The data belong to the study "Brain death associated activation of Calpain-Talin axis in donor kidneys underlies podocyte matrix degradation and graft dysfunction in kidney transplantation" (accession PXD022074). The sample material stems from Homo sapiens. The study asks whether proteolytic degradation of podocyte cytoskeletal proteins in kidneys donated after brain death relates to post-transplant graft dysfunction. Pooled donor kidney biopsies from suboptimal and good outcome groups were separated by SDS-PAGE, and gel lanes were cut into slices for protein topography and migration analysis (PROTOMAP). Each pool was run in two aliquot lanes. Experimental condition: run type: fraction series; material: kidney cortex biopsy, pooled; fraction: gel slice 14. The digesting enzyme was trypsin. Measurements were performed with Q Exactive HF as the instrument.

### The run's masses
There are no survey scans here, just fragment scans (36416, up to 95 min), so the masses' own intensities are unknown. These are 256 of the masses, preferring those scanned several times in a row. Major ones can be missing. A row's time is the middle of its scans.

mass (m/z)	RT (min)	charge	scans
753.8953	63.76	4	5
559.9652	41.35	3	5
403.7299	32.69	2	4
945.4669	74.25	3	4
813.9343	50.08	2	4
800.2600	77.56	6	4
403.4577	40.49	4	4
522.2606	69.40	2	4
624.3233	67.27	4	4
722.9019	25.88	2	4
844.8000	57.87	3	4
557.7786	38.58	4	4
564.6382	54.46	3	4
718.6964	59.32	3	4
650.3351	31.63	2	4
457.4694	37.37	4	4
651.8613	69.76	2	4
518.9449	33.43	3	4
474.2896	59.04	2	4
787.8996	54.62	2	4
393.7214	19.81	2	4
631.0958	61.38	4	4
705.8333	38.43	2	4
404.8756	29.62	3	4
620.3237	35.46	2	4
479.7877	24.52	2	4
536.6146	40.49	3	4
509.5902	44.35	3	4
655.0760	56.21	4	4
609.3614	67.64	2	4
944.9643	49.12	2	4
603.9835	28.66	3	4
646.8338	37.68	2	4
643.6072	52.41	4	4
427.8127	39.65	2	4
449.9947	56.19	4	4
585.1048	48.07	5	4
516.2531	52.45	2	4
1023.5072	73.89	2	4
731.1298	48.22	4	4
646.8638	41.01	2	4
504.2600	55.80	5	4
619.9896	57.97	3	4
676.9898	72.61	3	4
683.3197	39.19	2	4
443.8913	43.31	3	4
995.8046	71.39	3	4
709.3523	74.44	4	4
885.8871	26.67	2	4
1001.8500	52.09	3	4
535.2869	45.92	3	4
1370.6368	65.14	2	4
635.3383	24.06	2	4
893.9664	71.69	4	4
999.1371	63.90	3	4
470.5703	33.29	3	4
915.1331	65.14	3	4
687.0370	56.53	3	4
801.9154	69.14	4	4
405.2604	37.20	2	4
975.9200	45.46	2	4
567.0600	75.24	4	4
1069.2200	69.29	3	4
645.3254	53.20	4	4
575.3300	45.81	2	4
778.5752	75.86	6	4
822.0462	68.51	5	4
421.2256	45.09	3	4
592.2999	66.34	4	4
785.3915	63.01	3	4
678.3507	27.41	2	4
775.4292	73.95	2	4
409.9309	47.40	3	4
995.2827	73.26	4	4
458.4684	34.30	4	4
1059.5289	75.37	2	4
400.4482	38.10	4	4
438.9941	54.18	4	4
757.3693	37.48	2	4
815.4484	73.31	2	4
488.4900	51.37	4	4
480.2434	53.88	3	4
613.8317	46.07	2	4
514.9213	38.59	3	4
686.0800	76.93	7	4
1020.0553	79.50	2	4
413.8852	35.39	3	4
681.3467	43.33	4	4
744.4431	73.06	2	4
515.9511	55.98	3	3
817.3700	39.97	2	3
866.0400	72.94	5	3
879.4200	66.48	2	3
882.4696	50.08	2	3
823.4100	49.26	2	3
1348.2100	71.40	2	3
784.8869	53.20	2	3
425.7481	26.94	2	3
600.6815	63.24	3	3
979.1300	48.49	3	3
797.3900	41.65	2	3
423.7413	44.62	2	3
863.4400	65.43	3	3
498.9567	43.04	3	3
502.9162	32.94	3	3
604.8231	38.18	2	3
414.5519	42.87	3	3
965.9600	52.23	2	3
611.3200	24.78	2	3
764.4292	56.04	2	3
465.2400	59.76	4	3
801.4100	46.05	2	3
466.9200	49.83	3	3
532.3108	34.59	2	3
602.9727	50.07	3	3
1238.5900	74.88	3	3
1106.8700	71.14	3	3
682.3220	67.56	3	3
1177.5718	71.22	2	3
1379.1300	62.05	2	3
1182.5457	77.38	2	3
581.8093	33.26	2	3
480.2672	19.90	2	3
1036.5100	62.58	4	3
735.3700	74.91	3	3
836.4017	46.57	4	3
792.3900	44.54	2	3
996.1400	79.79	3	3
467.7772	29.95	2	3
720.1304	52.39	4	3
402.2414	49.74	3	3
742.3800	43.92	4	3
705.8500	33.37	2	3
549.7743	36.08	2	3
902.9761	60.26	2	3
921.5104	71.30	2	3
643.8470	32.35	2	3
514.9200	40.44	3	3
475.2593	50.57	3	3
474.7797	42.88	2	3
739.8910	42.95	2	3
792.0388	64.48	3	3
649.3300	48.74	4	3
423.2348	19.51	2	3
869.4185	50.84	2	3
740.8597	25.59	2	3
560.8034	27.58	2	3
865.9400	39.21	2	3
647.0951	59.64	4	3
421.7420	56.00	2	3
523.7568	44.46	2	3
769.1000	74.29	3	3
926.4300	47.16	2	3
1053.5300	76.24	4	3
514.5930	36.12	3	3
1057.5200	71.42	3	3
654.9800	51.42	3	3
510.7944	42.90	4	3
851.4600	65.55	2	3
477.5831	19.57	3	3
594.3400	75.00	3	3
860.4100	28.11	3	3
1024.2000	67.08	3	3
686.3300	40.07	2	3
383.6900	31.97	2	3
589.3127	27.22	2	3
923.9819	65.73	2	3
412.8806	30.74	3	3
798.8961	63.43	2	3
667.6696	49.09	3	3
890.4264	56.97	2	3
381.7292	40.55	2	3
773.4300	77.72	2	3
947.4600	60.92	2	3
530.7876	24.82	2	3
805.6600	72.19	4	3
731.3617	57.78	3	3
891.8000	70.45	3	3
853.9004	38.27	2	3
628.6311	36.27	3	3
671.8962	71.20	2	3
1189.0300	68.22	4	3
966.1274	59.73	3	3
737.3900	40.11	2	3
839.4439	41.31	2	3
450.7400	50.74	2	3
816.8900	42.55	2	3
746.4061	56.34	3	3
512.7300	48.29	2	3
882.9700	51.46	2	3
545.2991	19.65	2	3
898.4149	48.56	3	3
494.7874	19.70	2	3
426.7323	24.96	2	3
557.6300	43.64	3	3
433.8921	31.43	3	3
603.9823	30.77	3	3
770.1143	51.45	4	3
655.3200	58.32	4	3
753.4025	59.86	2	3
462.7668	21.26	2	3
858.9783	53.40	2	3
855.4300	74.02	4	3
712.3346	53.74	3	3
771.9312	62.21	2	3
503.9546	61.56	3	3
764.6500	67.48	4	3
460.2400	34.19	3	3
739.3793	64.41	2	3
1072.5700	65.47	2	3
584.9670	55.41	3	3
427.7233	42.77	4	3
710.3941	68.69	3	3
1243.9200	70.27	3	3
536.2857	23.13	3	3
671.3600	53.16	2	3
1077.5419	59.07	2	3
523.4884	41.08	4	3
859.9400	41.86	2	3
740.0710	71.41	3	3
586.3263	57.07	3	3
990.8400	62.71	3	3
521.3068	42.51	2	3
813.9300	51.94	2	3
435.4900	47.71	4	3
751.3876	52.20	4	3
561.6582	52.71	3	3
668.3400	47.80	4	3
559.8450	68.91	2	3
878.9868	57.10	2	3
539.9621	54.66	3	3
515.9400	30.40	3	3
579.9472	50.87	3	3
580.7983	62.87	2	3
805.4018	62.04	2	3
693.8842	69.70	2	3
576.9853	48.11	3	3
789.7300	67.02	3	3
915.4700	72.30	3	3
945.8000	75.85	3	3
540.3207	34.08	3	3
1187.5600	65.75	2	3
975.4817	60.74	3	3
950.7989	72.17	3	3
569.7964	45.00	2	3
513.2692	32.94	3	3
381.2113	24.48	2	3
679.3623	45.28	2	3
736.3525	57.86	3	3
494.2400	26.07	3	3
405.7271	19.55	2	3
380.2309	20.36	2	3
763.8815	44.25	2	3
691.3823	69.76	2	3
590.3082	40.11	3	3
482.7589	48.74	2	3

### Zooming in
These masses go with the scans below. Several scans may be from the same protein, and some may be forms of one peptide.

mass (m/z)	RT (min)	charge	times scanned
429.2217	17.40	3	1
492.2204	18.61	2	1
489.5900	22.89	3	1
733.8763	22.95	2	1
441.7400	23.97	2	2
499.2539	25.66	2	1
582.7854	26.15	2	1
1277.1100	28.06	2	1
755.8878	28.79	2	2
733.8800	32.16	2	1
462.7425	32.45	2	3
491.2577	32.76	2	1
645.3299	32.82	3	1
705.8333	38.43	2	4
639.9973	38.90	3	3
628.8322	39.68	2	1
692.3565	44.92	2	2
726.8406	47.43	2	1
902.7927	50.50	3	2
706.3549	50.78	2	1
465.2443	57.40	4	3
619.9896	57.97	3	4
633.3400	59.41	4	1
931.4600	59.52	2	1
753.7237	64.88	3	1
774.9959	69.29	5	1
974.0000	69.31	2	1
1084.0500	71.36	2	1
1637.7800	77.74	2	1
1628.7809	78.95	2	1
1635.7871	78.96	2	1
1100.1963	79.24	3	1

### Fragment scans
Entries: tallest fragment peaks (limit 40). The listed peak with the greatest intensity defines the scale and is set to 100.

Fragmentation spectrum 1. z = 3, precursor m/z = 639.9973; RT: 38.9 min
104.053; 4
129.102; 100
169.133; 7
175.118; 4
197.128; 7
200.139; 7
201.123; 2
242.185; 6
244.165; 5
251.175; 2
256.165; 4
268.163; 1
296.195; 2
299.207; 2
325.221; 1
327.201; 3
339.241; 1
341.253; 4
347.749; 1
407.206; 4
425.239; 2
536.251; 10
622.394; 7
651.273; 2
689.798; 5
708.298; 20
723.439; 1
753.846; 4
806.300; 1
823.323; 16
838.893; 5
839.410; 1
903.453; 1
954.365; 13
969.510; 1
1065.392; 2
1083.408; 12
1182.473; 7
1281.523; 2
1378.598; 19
Fragment matches: [(175.118, "y1 +R"), (407.206, "y3 +MT"), (536.251, "y4 +E"), (651.273, "y5 +D"), (708.298, "y6 +G"), (823.323, "y7 +D"), (954.365, "y8 +M"), (1083.408, "y9 +E"), (1182.473, "y10 +V"), (1281.523, "y11 +V"), (1378.598, "y12 +P"), (689.798, "y12^2+"), (753.846, "y13^2+ +K"), (838.893, "y15^2+ +VA"), (242.185, "b2 +IK"), (341.253, "b3 +V"), (806.300, "y7-17"), (1065.392, "y9-18"), (169.133, "internal PV-28"), (197.128, "internal PV"), (200.139, "internal AK"), (296.195, "internal PVV"), (299.207, "internal KVA"), (325.221, "internal KPV"), (425.239, "internal PVVE"), (104.053, "Imm-M")]
Best candidate: IKVAKPVVEMDGDEMTR (very high)
Protein: Isocitrate dehydrogenase [NADP], mitochondrial (IDH2, P48735)

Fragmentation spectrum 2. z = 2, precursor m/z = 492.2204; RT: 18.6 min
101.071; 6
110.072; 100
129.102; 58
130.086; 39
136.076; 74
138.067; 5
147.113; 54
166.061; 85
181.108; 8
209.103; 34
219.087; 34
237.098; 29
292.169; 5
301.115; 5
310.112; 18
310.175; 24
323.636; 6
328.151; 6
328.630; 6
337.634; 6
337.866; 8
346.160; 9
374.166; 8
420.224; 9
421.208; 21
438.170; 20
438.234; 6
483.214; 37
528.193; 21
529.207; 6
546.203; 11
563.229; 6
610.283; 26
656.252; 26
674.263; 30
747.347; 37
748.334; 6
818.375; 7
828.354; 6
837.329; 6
Fragment matches: [(147.113, "y1 +K"), (310.175, "y2 +Y"), (438.234, "y3 +Q"), (610.283, "y5 +GD"), (747.347, "y6 +H"), (818.375, "y7 +A"), (166.061, "b1 +[Formyl]-H"), (237.098, "b2 +A"), (546.203, "b5 +HGD"), (674.263, "b6 +Q"), (337.634, "b6^2+"), (837.329, "b7 +Y"), (129.102, "y1-18"), (130.086, "y1-17"), (420.224, "y3-18"), (421.208, "y3-17"), (219.087, "b2-18"), (528.193, "b5-18"), (656.252, "b6-18"), (328.630, "b6-18^2+"), (138.067, "a1"), (209.103, "a2"), (346.160, "a3"), (483.214, "p-18^2+"), (301.115, "internal GDQ"), (310.112, "internal HGD"), (438.170, "internal HGDQ"), (101.071, "Imm-Q"), (110.072, "Imm-H"), (136.076, "Imm-Y")]
Best candidate: [Formyl]-HAHGDQYK (high)
Protein: Isocitrate dehydrogenase [NADP], mitochondrial (IDH2, P48735)

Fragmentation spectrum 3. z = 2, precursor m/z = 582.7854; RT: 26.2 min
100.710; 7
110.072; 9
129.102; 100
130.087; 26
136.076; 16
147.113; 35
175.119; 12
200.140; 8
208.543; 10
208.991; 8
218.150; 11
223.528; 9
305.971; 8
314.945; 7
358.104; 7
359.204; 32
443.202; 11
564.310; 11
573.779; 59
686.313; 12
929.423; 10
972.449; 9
Fragment matches: no assignments
Best candidate: no reliable match

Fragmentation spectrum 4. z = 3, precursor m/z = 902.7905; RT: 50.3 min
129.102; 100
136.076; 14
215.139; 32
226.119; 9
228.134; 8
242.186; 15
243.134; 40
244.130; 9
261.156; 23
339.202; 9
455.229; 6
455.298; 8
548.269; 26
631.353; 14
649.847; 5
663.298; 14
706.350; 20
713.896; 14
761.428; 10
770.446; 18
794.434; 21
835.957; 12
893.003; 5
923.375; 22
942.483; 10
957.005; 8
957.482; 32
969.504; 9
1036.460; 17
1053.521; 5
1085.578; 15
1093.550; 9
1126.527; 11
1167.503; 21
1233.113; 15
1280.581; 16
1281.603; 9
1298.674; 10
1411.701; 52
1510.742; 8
Fragment matches: [(631.353, "y6"), (957.482, "y8 +YY"), (1085.578, "y9 +K"), (1411.701, "y12 +PND"), (706.350, "y12^2+"), (1510.742, "y13 +V"), (969.504, "y17^2+"), (1093.550, "y19^2+ +TF"), (243.134, "b2 +IE"), (215.139, "a2"), (455.229, "internal KYY"), (136.076, "Imm-Y")]
Best candidate: IEYDTFGELKVPNDKYYGAQTVR (high)
Protein: Fumarate hydratase, mitochondrial (FH, P07954)

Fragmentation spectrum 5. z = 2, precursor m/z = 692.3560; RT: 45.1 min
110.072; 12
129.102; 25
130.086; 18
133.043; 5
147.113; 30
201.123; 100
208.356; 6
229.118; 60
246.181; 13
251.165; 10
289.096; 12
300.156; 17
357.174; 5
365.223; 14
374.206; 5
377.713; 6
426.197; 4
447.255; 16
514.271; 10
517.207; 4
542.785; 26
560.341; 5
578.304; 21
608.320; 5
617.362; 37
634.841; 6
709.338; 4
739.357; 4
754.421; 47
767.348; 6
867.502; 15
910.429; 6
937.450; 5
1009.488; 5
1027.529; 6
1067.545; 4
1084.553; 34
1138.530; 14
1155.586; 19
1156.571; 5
Fragment matches: [(147.113, "y1 +K"), (246.181, "y2 +V"), (447.255, "y4 +SN"), (560.341, "y5 +L"), (617.362, "y6 +G"), (754.421, "y7 +H"), (377.713, "y7^2+"), (867.502, "y8 +I"), (1027.529, "y9 +C[Carbamidomethyl]"), (514.271, "y9^2+"), (1084.553, "y10 +G"), (542.785, "y10^2+"), (1155.586, "y11 +A"), (578.304, "y11^2+"), (634.841, "y12^2+ +L"), (229.118, "b2 +DL"), (300.156, "b3 +A"), (357.174, "b4 +G"), (517.207, "b5 +C[Carbamidomethyl]"), (767.348, "b7 +IH"), (937.450, "b9 +GL"), (1138.530, "b11 +SN"), (129.102, "y1-18"), (130.086, "y1-17"), (201.123, "a2"), (739.357, "a7"), (289.096, "internal AGC[Carbamidomethyl]"), (110.072, "Imm-H"), (133.043, "Imm-C(cam)")]
Best candidate: DLAGC[Carbamidomethyl]IHGLSNVK (very high)
Protein: Isocitrate dehydrogenase [NADP], mitochondrial (IDH2, P48735)

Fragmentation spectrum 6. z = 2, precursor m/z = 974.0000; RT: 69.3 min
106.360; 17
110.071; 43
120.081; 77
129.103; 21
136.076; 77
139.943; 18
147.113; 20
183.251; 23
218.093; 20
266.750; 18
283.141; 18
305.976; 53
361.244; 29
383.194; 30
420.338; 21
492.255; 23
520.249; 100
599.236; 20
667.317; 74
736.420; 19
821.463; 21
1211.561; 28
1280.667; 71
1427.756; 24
Fragment matches: [(147.113, "y1 +K"), (361.244, "y3 +TI"), (736.420, "y6 +FLD"), (1280.667, "y11"), (383.194, "b3 +[Delta:H(2)C(2)]-LNE"), (520.249, "b4 +H"), (667.317, "b5 +F"), (1211.561, "b10"), (129.103, "y1-18"), (492.255, "a4"), (110.071, "Imm-H"), (120.081, "Imm-F")]
Best candidate: [Delta:H(2)C(2)]-LNEHFLNTTDFLDTIK (low)
Protein: Isocitrate dehydrogenase [NADP], mitochondrial (IDH2, P48735), if the peptide is right

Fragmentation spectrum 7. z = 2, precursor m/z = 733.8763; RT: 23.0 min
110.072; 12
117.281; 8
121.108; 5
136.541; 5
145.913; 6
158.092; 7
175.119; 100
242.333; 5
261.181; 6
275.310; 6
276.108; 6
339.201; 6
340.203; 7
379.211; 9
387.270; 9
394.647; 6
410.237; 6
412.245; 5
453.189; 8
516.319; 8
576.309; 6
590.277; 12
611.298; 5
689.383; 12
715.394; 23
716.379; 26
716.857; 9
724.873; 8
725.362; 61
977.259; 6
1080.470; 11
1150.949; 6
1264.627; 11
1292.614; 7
Fragment matches: [(175.119, "y1 +R"), (387.270, "y3 +VI"), (516.319, "y4 +E"), (576.309, "y9^2+"), (453.189, "b4"), (1080.470, "b9"), (590.277, "b10^2+ +V"), (1292.614, "b11 +I"), (158.092, "y1-17"), (1264.627, "a11"), (724.873, "p-18^2+"), (725.362, "p-17^2+"), (110.072, "Imm-H")]
Best candidate: NNSHVNREEVIR (very high)
Protein: THUMP domain-containing protein 1 (THUMPD1, Q9NXG2)

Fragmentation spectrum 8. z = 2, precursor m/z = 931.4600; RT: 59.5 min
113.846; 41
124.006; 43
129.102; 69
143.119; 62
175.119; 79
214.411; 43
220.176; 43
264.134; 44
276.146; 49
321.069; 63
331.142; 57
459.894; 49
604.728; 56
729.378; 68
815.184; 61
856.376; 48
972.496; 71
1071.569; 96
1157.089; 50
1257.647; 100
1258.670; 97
Fragment matches: [(175.119, "y1 +R"), (729.378, "y5"), (972.496, "y7 +KD"), (1071.569, "y8 +V"), (1257.647, "y10 +SV"), (331.142, "b3 +AVC[Carbamidomethyl]"), (143.119, "a2"), (321.069, "internal C[Carbamidomethyl]C[Carbamidomethyl]")]
Best candidate: AVC[Carbamidomethyl]C[Carbamidomethyl]LSVVKDYMLFR selected as M+1 (high)
Protein: THUMP domain-containing protein 1 (THUMPD1, Q9NXG2)

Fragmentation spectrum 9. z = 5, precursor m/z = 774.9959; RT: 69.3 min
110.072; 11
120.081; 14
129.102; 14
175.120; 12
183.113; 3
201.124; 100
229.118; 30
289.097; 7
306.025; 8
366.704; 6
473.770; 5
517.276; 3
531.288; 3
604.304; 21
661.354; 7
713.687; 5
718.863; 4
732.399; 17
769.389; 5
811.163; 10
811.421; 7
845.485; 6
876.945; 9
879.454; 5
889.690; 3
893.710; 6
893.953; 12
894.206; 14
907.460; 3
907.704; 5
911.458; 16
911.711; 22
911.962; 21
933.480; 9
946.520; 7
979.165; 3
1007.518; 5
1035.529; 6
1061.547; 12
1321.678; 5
Fragment matches: [(175.120, "y1 +R"), (517.276, "y4 +NLD"), (604.304, "y5 +S"), (732.399, "y6 +K"), (366.704, "y6^2+"), (845.485, "y7 +I"), (946.520, "y8 +T"), (473.770, "y8^2+"), (1061.547, "y9 +D"), (531.288, "y9^2+"), (661.354, "y11^2+ +FL"), (718.863, "y12^2+ +D"), (769.389, "y13^2+ +T"), (876.945, "y15^2+ +NT"), (933.480, "y16^2+ +L"), (1035.529, "y27^3+"), (229.118, "b2 +DL"), (811.421, "y14-17^2+"), (201.124, "a2"), (289.097, "internal AGC[Carbamidomethyl]"), (110.072, "Imm-H"), (120.081, "Imm-F")]
Best candidate: DLAGC[Carbamidomethyl]IHGLSNVKLNEHFLNTTDFLDTIKSNLDR (high)
Protein: Isocitrate dehydrogenase [NADP], mitochondrial (IDH2, P48735)

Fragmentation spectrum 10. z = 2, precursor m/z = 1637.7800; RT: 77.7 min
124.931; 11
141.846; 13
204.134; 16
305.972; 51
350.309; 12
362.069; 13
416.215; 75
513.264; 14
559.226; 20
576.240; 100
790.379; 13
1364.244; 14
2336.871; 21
Fragment matches: [(204.134, "y2 +GK"), (416.215, "y4 +PD"), (576.240, "y5 +C[Carbamidomethyl]"), (559.226, "y5-17")]
Best candidate: NYDGDVQSDILAQGFGSLGLM[Oxidation]TSVLVC[Carbamidomethyl]PDGK selected as M+2 (low)
Protein: Isocitrate dehydrogenase [NADP], mitochondrial (IDH2, P48735), if the peptide is right

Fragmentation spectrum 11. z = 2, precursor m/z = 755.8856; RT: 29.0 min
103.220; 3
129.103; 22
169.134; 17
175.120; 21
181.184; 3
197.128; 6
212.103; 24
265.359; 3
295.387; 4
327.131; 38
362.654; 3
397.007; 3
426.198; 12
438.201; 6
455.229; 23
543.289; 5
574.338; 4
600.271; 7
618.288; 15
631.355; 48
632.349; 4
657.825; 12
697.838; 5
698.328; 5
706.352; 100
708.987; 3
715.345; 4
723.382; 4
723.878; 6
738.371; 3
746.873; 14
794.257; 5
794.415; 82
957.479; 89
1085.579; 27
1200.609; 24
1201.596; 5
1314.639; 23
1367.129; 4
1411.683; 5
Compared with scan 4, this peptide measures about 1195.59 Da lighter. Shared peaks include scan 4's y6, y8, y9, y12 and y12^2+.
Fragment matches: [(175.120, "y1 +R"), (574.338, "y5"), (631.355, "y6 +G"), (794.415, "y7 +Y"), (957.479, "y8 +Y"), (1085.579, "y9 +K"), (543.289, "y9^2+"), (1200.609, "y10 +D"), (1314.639, "y11 +N"), (657.825, "y11^2+"), (1411.683, "y12 +P"), (706.352, "y12^2+"), (197.128, "b2 +VP"), (426.198, "b4 +ND"), (697.838, "y12-17^2+"), (169.134, "a2"), (746.873, "p-18^2+"), (212.103, "internal PN"), (327.131, "internal PND"), (455.229, "internal KYY"), (618.288, "internal PNDKY")]
Best candidate: VPNDKYYGAQTVR (very high)
Protein: Fumarate hydratase, mitochondrial (FH, P07954)

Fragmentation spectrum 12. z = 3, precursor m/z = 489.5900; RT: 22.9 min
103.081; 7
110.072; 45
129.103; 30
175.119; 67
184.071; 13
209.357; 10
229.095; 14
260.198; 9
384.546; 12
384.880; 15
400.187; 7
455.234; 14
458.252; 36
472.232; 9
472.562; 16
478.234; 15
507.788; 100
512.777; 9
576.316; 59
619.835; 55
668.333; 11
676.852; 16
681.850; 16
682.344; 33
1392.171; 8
Fragment matches: [(175.119, "y1 +R"), (458.252, "y7^2+"), (507.788, "y8^2+ +V"), (576.316, "y9^2+ +H"), (384.546, "y9^3+"), (619.835, "y10^2+ +S"), (676.852, "y11^2+ +N"), (229.095, "b2 +NN"), (668.333, "y11-17^2+"), (110.072, "Imm-H"), (384.880, "y9^3+ 13C")]
Best candidate: NNSHVNREEVIR (high)
Protein: THUMP domain-containing protein 1 (THUMPD1, Q9NXG2)

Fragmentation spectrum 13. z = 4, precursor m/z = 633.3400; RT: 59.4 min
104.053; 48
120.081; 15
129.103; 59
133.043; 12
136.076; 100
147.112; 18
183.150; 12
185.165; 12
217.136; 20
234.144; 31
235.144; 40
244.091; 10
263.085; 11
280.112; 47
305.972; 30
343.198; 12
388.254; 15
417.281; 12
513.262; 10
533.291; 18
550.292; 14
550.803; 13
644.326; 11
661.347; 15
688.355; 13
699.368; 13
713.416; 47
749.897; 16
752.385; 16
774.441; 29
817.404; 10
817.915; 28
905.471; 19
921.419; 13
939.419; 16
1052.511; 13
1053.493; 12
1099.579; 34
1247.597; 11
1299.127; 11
Fragment matches: [(147.112, "y1 +K"), (417.281, "y4 +KAA"), (752.385, "y7 +GYD"), (1099.579, "y10 +PHI"), (550.292, "y10^2+"), (699.368, "y13^2+ +ALN"), (749.897, "y14^2+ +T"), (533.291, "y15^3+ +V"), (129.103, "y1-18"), (217.136, "a2"), (104.053, "Imm-M"), (136.076, "Imm-Y")]
Best candidate: LMNESLMLVTALNPHIGYDKAAK selected as M+1 (high)
Protein: Fumarate hydratase, mitochondrial (FH, P07954)

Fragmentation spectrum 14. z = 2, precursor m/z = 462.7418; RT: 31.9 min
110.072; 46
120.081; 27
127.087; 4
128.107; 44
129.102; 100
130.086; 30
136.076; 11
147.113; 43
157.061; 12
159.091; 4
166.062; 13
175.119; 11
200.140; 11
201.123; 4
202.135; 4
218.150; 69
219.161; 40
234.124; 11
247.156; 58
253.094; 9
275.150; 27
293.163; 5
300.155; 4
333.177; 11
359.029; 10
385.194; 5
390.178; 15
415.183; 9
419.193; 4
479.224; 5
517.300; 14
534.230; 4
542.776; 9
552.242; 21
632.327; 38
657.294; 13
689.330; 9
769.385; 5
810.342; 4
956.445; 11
Fragment matches: [(147.113, "y1 +K"), (218.150, "y2 +A"), (333.177, "y3 +D"), (517.300, "y5 +AL"), (632.327, "y6 +D"), (769.385, "y7 +H"), (385.194, "y7^2+"), (293.163, "b2 +[Acetyl]-LH"), (479.224, "b4 +DA"), (129.102, "y1-18"), (130.086, "y1-17"), (200.140, "y2-18"), (201.123, "y2-17"), (275.150, "b2-18"), (390.178, "b3-18"), (689.330, "b6-18"), (128.107, "a1"), (253.094, "internal HD"), (300.155, "internal DAL"), (415.183, "internal DALD"), (110.072, "Imm-H")]
Best candidate: [Acetyl]-LHDALDAK (high)
Protein: Fumarate hydratase, mitochondrial (FH, P07954)

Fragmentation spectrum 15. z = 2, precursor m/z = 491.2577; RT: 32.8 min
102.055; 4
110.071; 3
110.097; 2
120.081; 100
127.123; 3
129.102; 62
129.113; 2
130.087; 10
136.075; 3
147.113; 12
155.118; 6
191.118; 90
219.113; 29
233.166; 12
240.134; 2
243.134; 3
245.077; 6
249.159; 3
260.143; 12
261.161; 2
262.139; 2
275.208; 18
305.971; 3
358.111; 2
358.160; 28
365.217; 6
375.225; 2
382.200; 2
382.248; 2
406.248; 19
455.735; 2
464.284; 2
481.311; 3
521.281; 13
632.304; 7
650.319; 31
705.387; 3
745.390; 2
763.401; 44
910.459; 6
Fragment matches: [(147.113, "y1 +K"), (275.208, "y2 +K"), (406.248, "y3 +M"), (521.281, "y4 +D"), (650.319, "y5 +E"), (763.401, "y6 +L"), (455.735, "y7^2+ +F"), (219.113, "b2 +AF"), (129.102, "y1-18"), (130.087, "y1-17"), (632.304, "y5-18"), (745.390, "y6-18"), (191.118, "a2"), (233.166, "internal FL-28"), (243.134, "internal LE"), (245.077, "internal ED"), (260.143, "internal MK"), (261.161, "internal FL"), (358.160, "internal LED"), (102.055, "Imm-E"), (120.081, "Imm-F")]
Best candidate: AFLEDMKK (very high)
Protein: THUMP domain-containing protein 1 (THUMPD1, Q9NXG2)

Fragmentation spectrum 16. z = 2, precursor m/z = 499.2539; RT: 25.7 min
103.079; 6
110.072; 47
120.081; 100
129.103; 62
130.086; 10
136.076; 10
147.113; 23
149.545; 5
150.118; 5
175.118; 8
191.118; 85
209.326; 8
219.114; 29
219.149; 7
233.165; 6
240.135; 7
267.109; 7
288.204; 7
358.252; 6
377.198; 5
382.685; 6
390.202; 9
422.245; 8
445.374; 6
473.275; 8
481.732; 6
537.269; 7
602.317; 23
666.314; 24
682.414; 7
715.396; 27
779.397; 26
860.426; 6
Relative to scan 15, this peptide measures about 15.99 Da heavier. Recurring here: that scan's b2 and y1. Shifted by that mass: scan 15's y3 to 422.245, y4 to 537.269, y5 to 666.314, y6 to 779.397.
Fragment matches: [(147.113, "y1 +K"), (422.245, "y3 +M[Oxidation]K"), (537.269, "y4 +D"), (666.314, "y5 +E"), (779.397, "y6 +L"), (390.202, "y6^2+"), (219.114, "b2 +AF"), (129.103, "y1-18"), (130.086, "y1-17"), (473.275, "y4-64"), (602.317, "y5-64"), (715.396, "y6-64"), (191.118, "a2"), (120.081, "Imm-F")]
Best candidate: AFLEDM[Oxidation]KK (very high)
Protein: THUMP domain-containing protein 1 (THUMPD1, Q9NXG2)

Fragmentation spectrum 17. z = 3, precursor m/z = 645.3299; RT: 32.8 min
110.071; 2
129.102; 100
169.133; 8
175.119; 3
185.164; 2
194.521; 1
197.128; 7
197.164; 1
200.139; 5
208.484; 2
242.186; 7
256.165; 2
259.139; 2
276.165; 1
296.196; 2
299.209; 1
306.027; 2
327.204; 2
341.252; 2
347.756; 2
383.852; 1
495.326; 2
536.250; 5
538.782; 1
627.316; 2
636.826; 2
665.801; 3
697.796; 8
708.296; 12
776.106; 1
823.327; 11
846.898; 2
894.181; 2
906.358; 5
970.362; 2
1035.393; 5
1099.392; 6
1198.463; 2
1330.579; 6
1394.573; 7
Relative to scan 1, the neutral mass is about 16.00 Da heavier. Recurring here: that scan's b2, b3, y1, y4, y6 and y7. Shifted by that mass, divided by the ion's charge: scan 1's y8 to 970.362, y9 to 1099.392, y10 to 1198.463, y12 to 1394.573, y12^2+ to 697.796.
Fragment matches: [(175.119, "y1 +R"), (276.165, "y2 +T"), (536.250, "y4 +EM"), (708.296, "y6 +GD"), (823.327, "y7 +D"), (970.362, "y8 +M[Oxidation]"), (1099.392, "y9 +E"), (1198.463, "y10 +V"), (1394.573, "y12 +PV"), (697.796, "y12^2+"), (846.898, "y15^2+ +VAK"), (242.186, "b2 +IK"), (341.252, "b3 +V"), (259.139, "y2-17"), (906.358, "y8-64"), (665.801, "y12-64^2+"), (296.196, "internal PVV"), (299.209, "internal KVA")]
Best candidate: IKVAKPVVEM[Oxidation]DGDEMTR (very high)
Protein: Isocitrate dehydrogenase [NADP], mitochondrial (IDH2, P48735)

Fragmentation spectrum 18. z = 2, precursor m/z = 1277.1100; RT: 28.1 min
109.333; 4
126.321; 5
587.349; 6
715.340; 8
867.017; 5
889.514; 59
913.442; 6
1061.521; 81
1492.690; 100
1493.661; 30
Fragment matches: [(1061.521, "b11"), (1492.690, "b14 +RQM[Oxidation]")]
Best candidate: TGPSAGLWGPHRQM[Oxidation]DSSKPM[Oxidation]GAPR (low)
Protein: Protein DEPP1 (DEPP1, Q9NTK1), if the peptide is right

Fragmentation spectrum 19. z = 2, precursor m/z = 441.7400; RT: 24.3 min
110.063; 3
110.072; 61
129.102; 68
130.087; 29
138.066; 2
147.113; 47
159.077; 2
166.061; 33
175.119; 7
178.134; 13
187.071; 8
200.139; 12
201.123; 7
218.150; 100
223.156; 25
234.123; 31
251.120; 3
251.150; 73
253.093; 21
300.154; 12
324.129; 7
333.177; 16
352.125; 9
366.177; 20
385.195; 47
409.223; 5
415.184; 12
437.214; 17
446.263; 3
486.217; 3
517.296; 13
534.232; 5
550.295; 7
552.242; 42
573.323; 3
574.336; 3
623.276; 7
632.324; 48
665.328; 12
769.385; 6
Compared with scan 14, this peptide measures about 42.00 Da lighter. The peaks in common include that scan's y1, y2, y3, y5, y6, y7 and y7^2+. Shifted by that mass: that scan's b4 to 437.214.
Fragment matches: [(147.113, "y1 +K"), (218.150, "y2 +A"), (333.177, "y3 +D"), (446.263, "y4 +L"), (517.296, "y5 +A"), (632.324, "y6 +D"), (769.385, "y7 +H"), (385.195, "y7^2+"), (251.150, "b2 +LH"), (366.177, "b3 +D"), (437.214, "b4 +A"), (550.295, "b5 +L"), (665.328, "b6 +D"), (129.102, "y1-18"), (130.087, "y1-17"), (200.139, "y2-18"), (201.123, "y2-17"), (223.156, "a2"), (159.077, "internal DA-28"), (187.071, "internal DA"), (253.093, "internal HD"), (300.154, "internal DAL"), (324.129, "internal HDA"), (415.184, "internal DALD"), (110.072, "Imm-H")]
Best candidate: LHDALDAK (very high)
Protein: Fumarate hydratase, mitochondrial (FH, P07954)

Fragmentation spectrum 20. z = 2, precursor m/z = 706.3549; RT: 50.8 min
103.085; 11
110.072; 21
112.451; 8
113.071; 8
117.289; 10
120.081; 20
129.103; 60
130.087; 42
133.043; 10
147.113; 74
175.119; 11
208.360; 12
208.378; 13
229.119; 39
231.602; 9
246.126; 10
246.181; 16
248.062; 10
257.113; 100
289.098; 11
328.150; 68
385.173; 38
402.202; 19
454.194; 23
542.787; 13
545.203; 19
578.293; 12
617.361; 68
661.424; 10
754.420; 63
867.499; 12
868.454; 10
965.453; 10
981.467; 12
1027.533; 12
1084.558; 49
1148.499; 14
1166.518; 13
Relative to scan 5, this peptide measures about 28.00 Da heavier. Recurring here: that scan's y1, y2, y6, y7, y8, y9, y10 and y10^2+. Shifted by that mass: that scan's b2 to 257.113, b3 to 328.150, b4 to 385.173, b5 to 545.203, b9 to 965.453.
Fragment matches: [(147.113, "y1 +K"), (246.181, "y2 +V"), (617.361, "y6"), (754.420, "y7 +H"), (867.499, "y8 +I"), (1027.533, "y9 +C[Carbamidomethyl]"), (1084.558, "y10 +G"), (542.787, "y10^2+"), (257.113, "b2 +[Formyl]-DL"), (328.150, "b3 +A"), (385.173, "b4 +G"), (545.203, "b5 +C[Carbamidomethyl]"), (965.453, "b9"), (1166.518, "b11 +SN"), (129.103, "y1-18"), (130.087, "y1-17"), (229.119, "a2"), (289.098, "internal AGC[Carbamidomethyl]"), (110.072, "Imm-H"), (133.043, "Imm-C(cam)")]
Best candidate: [Formyl]-DLAGC[Carbamidomethyl]IHGLSNVK (high)
Protein: Isocitrate dehydrogenase [NADP], mitochondrial (IDH2, P48735)

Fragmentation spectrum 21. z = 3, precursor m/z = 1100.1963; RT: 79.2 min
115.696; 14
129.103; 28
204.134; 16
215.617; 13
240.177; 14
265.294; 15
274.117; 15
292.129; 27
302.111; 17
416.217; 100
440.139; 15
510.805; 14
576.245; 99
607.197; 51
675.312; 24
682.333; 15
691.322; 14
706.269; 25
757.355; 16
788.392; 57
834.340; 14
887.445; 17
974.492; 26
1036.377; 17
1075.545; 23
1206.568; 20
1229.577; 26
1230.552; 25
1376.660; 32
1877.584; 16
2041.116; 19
Fragment matches: [(204.134, "y2 +GK"), (416.217, "y4 +PD"), (576.245, "y5 +C[Carbamidomethyl]"), (675.312, "y6 +V"), (788.392, "y7 +L"), (974.492, "y9 +SV"), (1075.545, "y10 +T"), (1206.568, "y11 +M"), (607.197, "b5"), (706.269, "b6 +V"), (834.340, "b7 +Q"), (1036.377, "b9 +SD"), (129.103, "y1-18"), (302.111, "b2-18"), (292.129, "a2")]
Best candidate: [Acetyl]-NYDGDVQSDILAQGFGSLGLMTSVLVC[Carbamidomethyl]PDGK (very low)
Protein: Isocitrate dehydrogenase [NADP], mitochondrial (IDH2, P48735), if the peptide is right

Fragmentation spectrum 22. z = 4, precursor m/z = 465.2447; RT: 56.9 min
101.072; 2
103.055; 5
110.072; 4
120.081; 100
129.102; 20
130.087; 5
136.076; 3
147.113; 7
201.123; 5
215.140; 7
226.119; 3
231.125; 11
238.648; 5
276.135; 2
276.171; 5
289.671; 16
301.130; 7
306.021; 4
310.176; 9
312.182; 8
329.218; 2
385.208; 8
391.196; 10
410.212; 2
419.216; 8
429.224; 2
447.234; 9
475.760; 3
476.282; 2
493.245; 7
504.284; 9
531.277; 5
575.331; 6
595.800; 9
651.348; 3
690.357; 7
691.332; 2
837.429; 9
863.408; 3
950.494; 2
Fragment matches: [(147.113, "y1 +K"), (310.176, "y2 +Y"), (447.234, "y3 +H"), (575.331, "y4 +K"), (690.357, "y5 +D"), (837.429, "y6 +F"), (419.216, "y6^2+"), (475.760, "y7^2+ +I"), (276.171, "b2 +FK"), (391.196, "b3 +D"), (504.284, "b4 +I"), (651.348, "b5 +F"), (129.102, "y1-18"), (130.087, "y1-17"), (429.224, "y3-18"), (410.212, "y6-18^2+"), (531.277, "y8-18^2+"), (595.800, "y9-17^2+"), (276.135, "internal FQ"), (301.130, "internal HY"), (101.072, "Imm-Q"), (110.072, "Imm-H"), (120.081, "Imm-F"), (136.076, "Imm-Y")]
Best candidate: FKDIFQEIFDKHYK (very high)
Protein: Isocitrate dehydrogenase [NADP], mitochondrial (IDH2, P48735)

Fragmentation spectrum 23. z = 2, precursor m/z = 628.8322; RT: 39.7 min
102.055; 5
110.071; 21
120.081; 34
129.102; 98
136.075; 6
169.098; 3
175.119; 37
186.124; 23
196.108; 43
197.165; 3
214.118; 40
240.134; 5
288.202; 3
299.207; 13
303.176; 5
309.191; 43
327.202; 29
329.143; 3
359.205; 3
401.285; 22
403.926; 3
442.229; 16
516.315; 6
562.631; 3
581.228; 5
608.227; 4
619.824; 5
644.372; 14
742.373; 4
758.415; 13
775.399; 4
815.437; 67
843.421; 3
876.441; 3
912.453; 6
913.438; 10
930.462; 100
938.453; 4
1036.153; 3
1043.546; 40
Fragment matches: [(175.119, "y1 +R"), (288.202, "y2 +I"), (401.285, "y3 +L"), (516.315, "y4 +D"), (644.372, "y5 +Q"), (758.415, "y6 +N"), (815.437, "y7 +G"), (930.462, "y8 +D"), (1043.546, "y9 +L"), (214.118, "b2 +[Formyl]-GK"), (327.202, "b3 +L"), (442.229, "b4 +D"), (912.453, "y8-18"), (913.438, "y8-17"), (196.108, "b2-18"), (309.191, "b3-18"), (186.124, "a2"), (299.207, "a3"), (619.824, "p-18^2+")]
Best candidate: [Formyl]-GKLDGNQDLIR (high)
Protein: Isocitrate dehydrogenase [NADP], mitochondrial (IDH2, P48735)

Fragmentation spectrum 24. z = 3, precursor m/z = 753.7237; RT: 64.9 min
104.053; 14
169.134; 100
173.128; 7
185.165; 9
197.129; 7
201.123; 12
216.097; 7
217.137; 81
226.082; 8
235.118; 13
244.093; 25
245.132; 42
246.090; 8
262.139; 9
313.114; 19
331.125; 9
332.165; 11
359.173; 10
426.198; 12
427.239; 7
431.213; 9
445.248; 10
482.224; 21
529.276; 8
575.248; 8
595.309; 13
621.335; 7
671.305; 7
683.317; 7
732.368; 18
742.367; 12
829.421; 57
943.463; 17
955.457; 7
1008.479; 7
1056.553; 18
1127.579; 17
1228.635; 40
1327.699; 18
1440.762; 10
Fragment matches: [(262.139, "y2 +DK"), (482.224, "y4 +GY"), (595.309, "y5 +I"), (732.368, "y6 +H"), (829.421, "y7 +P"), (943.463, "y8 +N"), (1056.553, "y9 +L"), (1127.579, "y10 +A"), (1228.635, "y11 +T"), (1327.699, "y12 +V"), (245.132, "b2 +LM"), (359.173, "b3 +N"), (575.248, "b5 +ES"), (671.305, "b6-17"), (217.137, "a2"), (173.128, "internal SL-28"), (201.123, "internal SL"), (216.097, "internal NE-28"), (226.082, "internal NE-18"), (235.118, "internal PH"), (244.093, "internal NE"), (246.090, "internal MN"), (313.114, "internal NES-18"), (331.125, "internal NES"), (332.165, "internal SLM"), (445.248, "internal SLML"), (683.317, "internal PHIGYD"), (104.053, "Imm-M")]
Best candidate: LMNESLMLVTALNPHIGYDK (very high)
Protein: Fumarate hydratase, mitochondrial (FH, P07954)

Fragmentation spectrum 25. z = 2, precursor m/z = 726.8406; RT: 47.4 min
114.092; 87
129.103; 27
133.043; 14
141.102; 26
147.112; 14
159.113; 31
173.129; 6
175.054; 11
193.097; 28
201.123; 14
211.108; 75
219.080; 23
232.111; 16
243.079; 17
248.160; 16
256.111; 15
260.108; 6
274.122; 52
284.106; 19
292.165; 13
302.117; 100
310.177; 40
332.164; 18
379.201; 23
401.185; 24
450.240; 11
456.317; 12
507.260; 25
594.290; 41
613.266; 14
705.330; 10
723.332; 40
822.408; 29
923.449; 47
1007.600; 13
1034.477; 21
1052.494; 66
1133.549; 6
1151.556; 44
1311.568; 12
Fragment matches: [(147.112, "y1 +K"), (248.160, "y2 +T"), (379.201, "y3 +M"), (450.240, "y4 +A"), (507.260, "y5 +G"), (594.290, "y6 +S"), (723.332, "y7 +E"), (822.408, "y8 +V"), (923.449, "y9 +T"), (1052.494, "y10 +E"), (1151.556, "y11 +V"), (302.117, "b2 +[Acetyl]-VC[Carbamidomethyl]"), (401.185, "b3 +V"), (129.103, "y1-18"), (705.330, "y7-18"), (1034.477, "y10-18"), (1133.549, "y11-18"), (284.106, "b2-18"), (613.266, "b5-18"), (114.092, "a1"), (274.122, "a2"), (173.129, "internal TV-28"), (201.123, "internal TV"), (232.111, "internal C[Carbamidomethyl]V-28"), (260.108, "internal C[Carbamidomethyl]V"), (133.043, "Imm-C(cam)")]
Best candidate: [Acetyl]-VC[Carbamidomethyl]VETVESGAMTK (high)
Protein: Isocitrate dehydrogenase [NADP], mitochondrial (IDH2, P48735)

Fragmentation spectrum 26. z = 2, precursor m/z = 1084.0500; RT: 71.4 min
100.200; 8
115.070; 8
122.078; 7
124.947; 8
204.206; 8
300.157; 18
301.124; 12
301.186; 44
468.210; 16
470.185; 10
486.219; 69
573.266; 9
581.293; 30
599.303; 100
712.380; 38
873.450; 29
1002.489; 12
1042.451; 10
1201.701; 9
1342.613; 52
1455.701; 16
Fragment matches: [(301.186, "y3 +PGK"), (873.450, "y9"), (1002.489, "y10 +E"), (1342.613, "y13 +PEN"), (1455.701, "y14 +L"), (300.157, "b3 +[Acetyl]-SGL"), (486.219, "b5 +GE"), (599.303, "b6 +L"), (712.380, "b7 +I"), (468.210, "b5-18"), (581.293, "b6-18"), (470.185, "internal PENE"), (573.266, "internal PGSSIM")]
Best candidate: [Acetyl]-SGLGELILPENEPGSSIMPGK (very low)
Protein: Fumarate hydratase, mitochondrial (FH, P07954), if the peptide is right

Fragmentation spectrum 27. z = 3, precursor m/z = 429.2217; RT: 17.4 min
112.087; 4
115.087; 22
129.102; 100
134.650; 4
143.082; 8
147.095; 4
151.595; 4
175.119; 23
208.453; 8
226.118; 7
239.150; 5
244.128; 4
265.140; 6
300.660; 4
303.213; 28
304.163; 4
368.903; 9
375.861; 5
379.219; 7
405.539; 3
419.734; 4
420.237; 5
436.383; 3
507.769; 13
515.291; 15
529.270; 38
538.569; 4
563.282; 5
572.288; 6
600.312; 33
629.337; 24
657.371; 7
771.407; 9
Fragment matches: [(175.119, "y1 +R"), (304.163, "y2 +E"), (529.270, "y4 +PQ"), (265.140, "y4^2+"), (657.371, "y5 +K"), (771.407, "y6 +N"), (507.769, "y8^2+ +DK"), (572.288, "y9^2+ +E"), (405.539, "y10^3+ +A"), (143.082, "b2 +AA"), (563.282, "y9-18^2+"), (115.087, "a2"), (244.128, "a3"), (112.087, "Imm-R-17")]
Best candidate: AAEDKNKPQER (very high)
Protein: GPALPP motifs-containing protein 1 (GPALPP1, Q8IXQ4)

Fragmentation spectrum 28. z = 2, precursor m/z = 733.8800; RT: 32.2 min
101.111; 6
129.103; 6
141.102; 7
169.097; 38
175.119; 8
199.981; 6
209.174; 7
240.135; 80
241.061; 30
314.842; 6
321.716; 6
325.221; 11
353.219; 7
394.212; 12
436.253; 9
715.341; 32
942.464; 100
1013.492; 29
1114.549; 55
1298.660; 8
Fragment matches: [(175.119, "y1 +R"), (942.464, "y8"), (1013.492, "y9 +A"), (1114.549, "y10 +T"), (1298.660, "y12 +AL"), (169.097, "b2 +PA"), (240.135, "b3 +A"), (353.219, "b4 +L"), (436.253, "b5-18"), (141.102, "a2"), (325.221, "a4")]
Best candidate: PAALTAPTSQEQPR (high)
Protein: Isocitrate dehydrogenase [NADP], mitochondrial (IDH2, P48735)

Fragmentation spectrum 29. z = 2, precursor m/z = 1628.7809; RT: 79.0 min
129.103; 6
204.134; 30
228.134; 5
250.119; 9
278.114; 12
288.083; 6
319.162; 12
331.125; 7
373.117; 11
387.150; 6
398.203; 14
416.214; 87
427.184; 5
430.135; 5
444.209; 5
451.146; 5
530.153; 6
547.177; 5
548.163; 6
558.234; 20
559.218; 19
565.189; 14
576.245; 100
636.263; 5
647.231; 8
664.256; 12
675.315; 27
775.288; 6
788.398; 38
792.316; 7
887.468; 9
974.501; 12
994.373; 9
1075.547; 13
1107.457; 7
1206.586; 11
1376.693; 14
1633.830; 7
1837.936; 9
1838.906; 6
Fragment matches: [(204.134, "y2 +GK"), (319.162, "y3 +D"), (416.214, "y4 +P"), (576.245, "y5 +C[Carbamidomethyl]"), (675.315, "y6 +V"), (788.398, "y7 +L"), (887.468, "y8 +V"), (974.501, "y9 +S"), (1075.547, "y10 +T"), (1206.586, "y11 +M"), (1376.693, "y13 +GL"), (1633.830, "y16 +GSL"), (1837.936, "y18 +GF"), (278.114, "b2 +NY"), (565.189, "b5 +DGD"), (664.256, "b6 +V"), (792.316, "b7 +Q"), (994.373, "b9 +SD"), (1107.457, "b10 +I"), (129.103, "y1-18"), (398.203, "y4-18"), (558.234, "y5-18"), (559.218, "y5-17"), (547.177, "b5-18"), (548.163, "b5-17"), (647.231, "b6-17"), (775.288, "b7-17"), (250.119, "a2"), (636.263, "a6"), (228.134, "internal VQ"), (288.083, "internal DGD"), (331.125, "internal QSD"), (373.117, "internal C[Carbamidomethyl]PD"), (387.150, "internal DGDV"), (444.209, "internal QSDI"), (451.146, "internal YDGD")]
Best candidate: NYDGDVQSDILAQGFGSLGLMTSVLVC[Carbamidomethyl]PDGK (very high)
Protein: Isocitrate dehydrogenase [NADP], mitochondrial (IDH2, P48735)

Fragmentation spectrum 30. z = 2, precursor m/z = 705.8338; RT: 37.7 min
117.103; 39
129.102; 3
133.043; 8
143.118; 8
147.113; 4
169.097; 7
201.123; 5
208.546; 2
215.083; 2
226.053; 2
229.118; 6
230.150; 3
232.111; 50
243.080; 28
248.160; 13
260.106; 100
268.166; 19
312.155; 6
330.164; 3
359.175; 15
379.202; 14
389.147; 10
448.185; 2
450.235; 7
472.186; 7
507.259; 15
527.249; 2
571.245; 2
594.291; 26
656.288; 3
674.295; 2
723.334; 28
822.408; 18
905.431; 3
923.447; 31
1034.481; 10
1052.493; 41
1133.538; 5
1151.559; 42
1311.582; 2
Compared with scan 25, the neutral mass is about 42.01 Da lighter. The peaks in common include that scan's y4, y5, y6, y7, y8, y9, y10 and y11. Moved by the same mass: that scan's b2 to 260.106, b3 to 359.175.
Fragment matches: [(147.113, "y1 +K"), (248.160, "y2 +T"), (379.202, "y3 +M"), (450.235, "y4 +A"), (507.259, "y5 +G"), (594.291, "y6 +S"), (723.334, "y7 +E"), (822.408, "y8 +V"), (923.447, "y9 +T"), (1052.493, "y10 +E"), (1151.559, "y11 +V"), (1311.582, "y12 +C[Carbamidomethyl]"), (656.288, "y12^2+"), (260.106, "b2 +VC[Carbamidomethyl]"), (359.175, "b3 +V"), (129.102, "y1-18"), (230.150, "y2-18"), (905.431, "y9-18"), (1034.481, "y10-18"), (1133.538, "y11-18"), (571.245, "b5-18"), (232.111, "a2"), (201.123, "internal TV"), (229.118, "internal VE"), (312.155, "internal VET-18"), (330.164, "internal VET"), (389.147, "internal C[Carbamidomethyl]VE"), (133.043, "Imm-C(cam)")]
Best candidate: VC[Carbamidomethyl]VETVESGAMTK (very high)
Protein: Isocitrate dehydrogenase [NADP], mitochondrial (IDH2, P48735)

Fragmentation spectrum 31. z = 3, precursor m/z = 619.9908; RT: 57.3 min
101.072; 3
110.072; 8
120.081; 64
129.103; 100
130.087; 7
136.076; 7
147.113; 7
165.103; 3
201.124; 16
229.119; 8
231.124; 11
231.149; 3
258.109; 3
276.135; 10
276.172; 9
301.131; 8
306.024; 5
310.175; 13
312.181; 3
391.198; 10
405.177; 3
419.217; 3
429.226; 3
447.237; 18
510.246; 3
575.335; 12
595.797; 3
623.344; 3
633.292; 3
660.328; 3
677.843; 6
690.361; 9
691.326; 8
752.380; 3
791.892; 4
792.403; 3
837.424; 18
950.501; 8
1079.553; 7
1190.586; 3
The same neutral mass as scan 22, in a different charge state and at about the same time. Recurring here: scan 22's b3, y1, y2, y3, y4, y5, y6 and y6^2+.
Fragment matches: [(147.113, "y1 +K"), (310.175, "y2 +Y"), (447.237, "y3 +H"), (575.335, "y4 +K"), (690.361, "y5 +D"), (837.424, "y6 +F"), (419.217, "y6^2+"), (950.501, "y7 +I"), (1079.553, "y8 +E"), (677.843, "y10^2+ +FQ"), (791.892, "y12^2+ +DI"), (276.172, "b2 +FK"), (391.198, "b3 +D"), (129.103, "y1-18"), (130.087, "y1-17"), (429.226, "y3-18"), (1190.586, "y9-17"), (595.797, "y9-17^2+"), (201.124, "internal DI-28"), (229.119, "internal DI"), (258.109, "internal QE"), (276.135, "internal FQ"), (301.131, "internal HY"), (405.177, "internal FQE"), (101.072, "Imm-Q"), (110.072, "Imm-H"), (120.081, "Imm-F"), (136.076, "Imm-Y")]
Best candidate: FKDIFQEIFDKHYK (very high)
Protein: Isocitrate dehydrogenase [NADP], mitochondrial (IDH2, P48735)

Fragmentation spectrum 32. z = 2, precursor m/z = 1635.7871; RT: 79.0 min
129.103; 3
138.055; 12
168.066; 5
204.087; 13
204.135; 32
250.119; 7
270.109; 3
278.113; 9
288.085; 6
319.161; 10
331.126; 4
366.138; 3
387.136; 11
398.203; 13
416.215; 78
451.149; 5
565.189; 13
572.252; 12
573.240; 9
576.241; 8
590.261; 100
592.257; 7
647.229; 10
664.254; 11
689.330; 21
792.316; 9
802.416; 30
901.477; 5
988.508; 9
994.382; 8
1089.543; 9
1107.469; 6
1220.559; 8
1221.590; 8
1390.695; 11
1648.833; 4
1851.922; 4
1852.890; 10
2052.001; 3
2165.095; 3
Against scan 29, this peptide measures about 14.01 Da heavier. The peaks in common include that scan's b5, b6, b7, b9, b10, y2, y3 and y4. Shifted by that mass: that scan's y5 to 590.261, y6 to 689.330, y7 to 802.416, y8 to 901.477, y9 to 988.508.
Fragment matches: [(204.135, "y2 +GK"), (319.161, "y3 +D"), (416.215, "y4 +P"), (590.261, "y5 +C[Propionamide]"), (689.330, "y6 +V"), (802.416, "y7 +L"), (901.477, "y8 +V"), (988.508, "y9 +S"), (1089.543, "y10 +T"), (1390.695, "y13 +GLM"), (1851.922, "y18"), (278.113, "b2 +NY"), (565.189, "b5 +DGD"), (664.254, "b6 +V"), (792.316, "b7 +Q"), (994.382, "b9 +SD"), (1107.469, "b10 +I"), (1220.559, "b11 +L"), (129.103, "y1-18"), (398.203, "y4-18"), (572.252, "y5-18"), (573.240, "y5-17"), (647.229, "b6-17"), (250.119, "a2"), (270.109, "internal PDG"), (288.085, "internal DGD"), (331.126, "internal QSD"), (387.136, "internal C[Propionamide]PD"), (451.149, "internal YDGD")]
Best candidate: NYDGDVQSDILAQGFGSLGLMTSVLVC[Propionamide]PDGK (high)
Protein: Isocitrate dehydrogenase [NADP], mitochondrial (IDH2, P48735)

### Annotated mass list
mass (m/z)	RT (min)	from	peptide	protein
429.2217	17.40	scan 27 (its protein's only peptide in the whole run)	AAEDKNKPQER	GPALPP1 (rests on one peptide)
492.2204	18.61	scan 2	[Formyl]-HAHGDQYK	IDH2
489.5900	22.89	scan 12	NNSHVNREEVIR	THUMPD1
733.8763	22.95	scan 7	NNSHVNREEVIR	THUMPD1
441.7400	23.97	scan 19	LHDALDAK	FH
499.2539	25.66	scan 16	AFLEDM[Oxidation]KK	THUMPD1
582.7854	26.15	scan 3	not assigned	-
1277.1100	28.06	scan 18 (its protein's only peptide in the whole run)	TGPSAGLWGPHRQM[Oxidation]DSSKPM[Oxidation]GAPR (uncertain)	DEPP1, if the peptide is right (rests on one peptide)
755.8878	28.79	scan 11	VPNDKYYGAQTVR	FH
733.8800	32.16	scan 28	PAALTAPTSQEQPR	IDH2
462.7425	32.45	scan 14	[Acetyl]-LHDALDAK	FH
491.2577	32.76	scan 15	AFLEDMKK	THUMPD1
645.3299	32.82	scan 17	IKVAKPVVEM[Oxidation]DGDEMTR	IDH2
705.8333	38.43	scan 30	VC[Carbamidomethyl]VETVESGAMTK	IDH2
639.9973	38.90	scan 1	IKVAKPVVEMDGDEMTR	IDH2
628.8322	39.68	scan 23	[Formyl]-GKLDGNQDLIR	IDH2
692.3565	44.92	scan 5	DLAGC[Carbamidomethyl]IHGLSNVK	IDH2
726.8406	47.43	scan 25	[Acetyl]-VC[Carbamidomethyl]VETVESGAMTK	IDH2
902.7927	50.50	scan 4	IEYDTFGELKVPNDKYYGAQTVR	FH
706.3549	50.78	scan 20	[Formyl]-DLAGC[Carbamidomethyl]IHGLSNVK	IDH2
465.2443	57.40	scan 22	FKDIFQEIFDKHYK	IDH2
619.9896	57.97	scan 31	FKDIFQEIFDKHYK	IDH2
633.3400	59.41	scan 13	LMNESLMLVTALNPHIGYDKAAK selected as M+1	FH
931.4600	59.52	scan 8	AVC[Carbamidomethyl]C[Carbamidomethyl]LSVVKDYMLFR selected as M+1	THUMPD1
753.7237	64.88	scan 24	LMNESLMLVTALNPHIGYDK	FH
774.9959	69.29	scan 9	DLAGC[Carbamidomethyl]IHGLSNVKLNEHFLNTTDFLDTIKSNLDR	IDH2
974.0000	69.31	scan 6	[Delta:H(2)C(2)]-LNEHFLNTTDFLDTIK (only a guess)	IDH2, if the peptide is right
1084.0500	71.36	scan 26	[Acetyl]-SGLGELILPENEPGSSIMPGK (only a guess)	FH, if the peptide is right
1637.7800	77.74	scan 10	NYDGDVQSDILAQGFGSLGLM[Oxidation]TSVLVC[Carbamidomethyl]PDGK selected as M+2 (uncertain)	IDH2, if the peptide is right
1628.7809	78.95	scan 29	NYDGDVQSDILAQGFGSLGLMTSVLVC[Carbamidomethyl]PDGK	IDH2
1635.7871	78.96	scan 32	NYDGDVQSDILAQGFGSLGLMTSVLVC[Propionamide]PDGK	IDH2
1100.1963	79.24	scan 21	[Acetyl]-NYDGDVQSDILAQGFGSLGLMTSVLVC[Carbamidomethyl]PDGK (only a guess)	IDH2, if the peptide is right

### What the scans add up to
- Scans 1, 2, 5, 9, 17, 20, 22, 23, 25, 28, 29, 30, 31 and 32: 9 peptides of Isocitrate dehydrogenase [NADP], mitochondrial (IDH2, P48735). These scans cover residues 23-36, 44-60, 173-180, 262-275, 310-340, 383-393 and 401-447 of its 452 residues. Scans 6, 10 and 21 may belong here too.
- Scans 4, 11, 13, 14, 19 and 24: 5 peptides of Fumarate hydratase, mitochondrial (FH, P07954). These scans cover residues 52-74, 214-221 and 448-470 of its 510 residues. Scan 26 may belong here too.
- Scans 7, 8, 12, 15 and 16: 3 peptides of THUMP domain-containing protein 1 (THUMPD1, Q9NXG2). These scans cover residues 171-178, 204-215 and 246-260 of its 353 residues.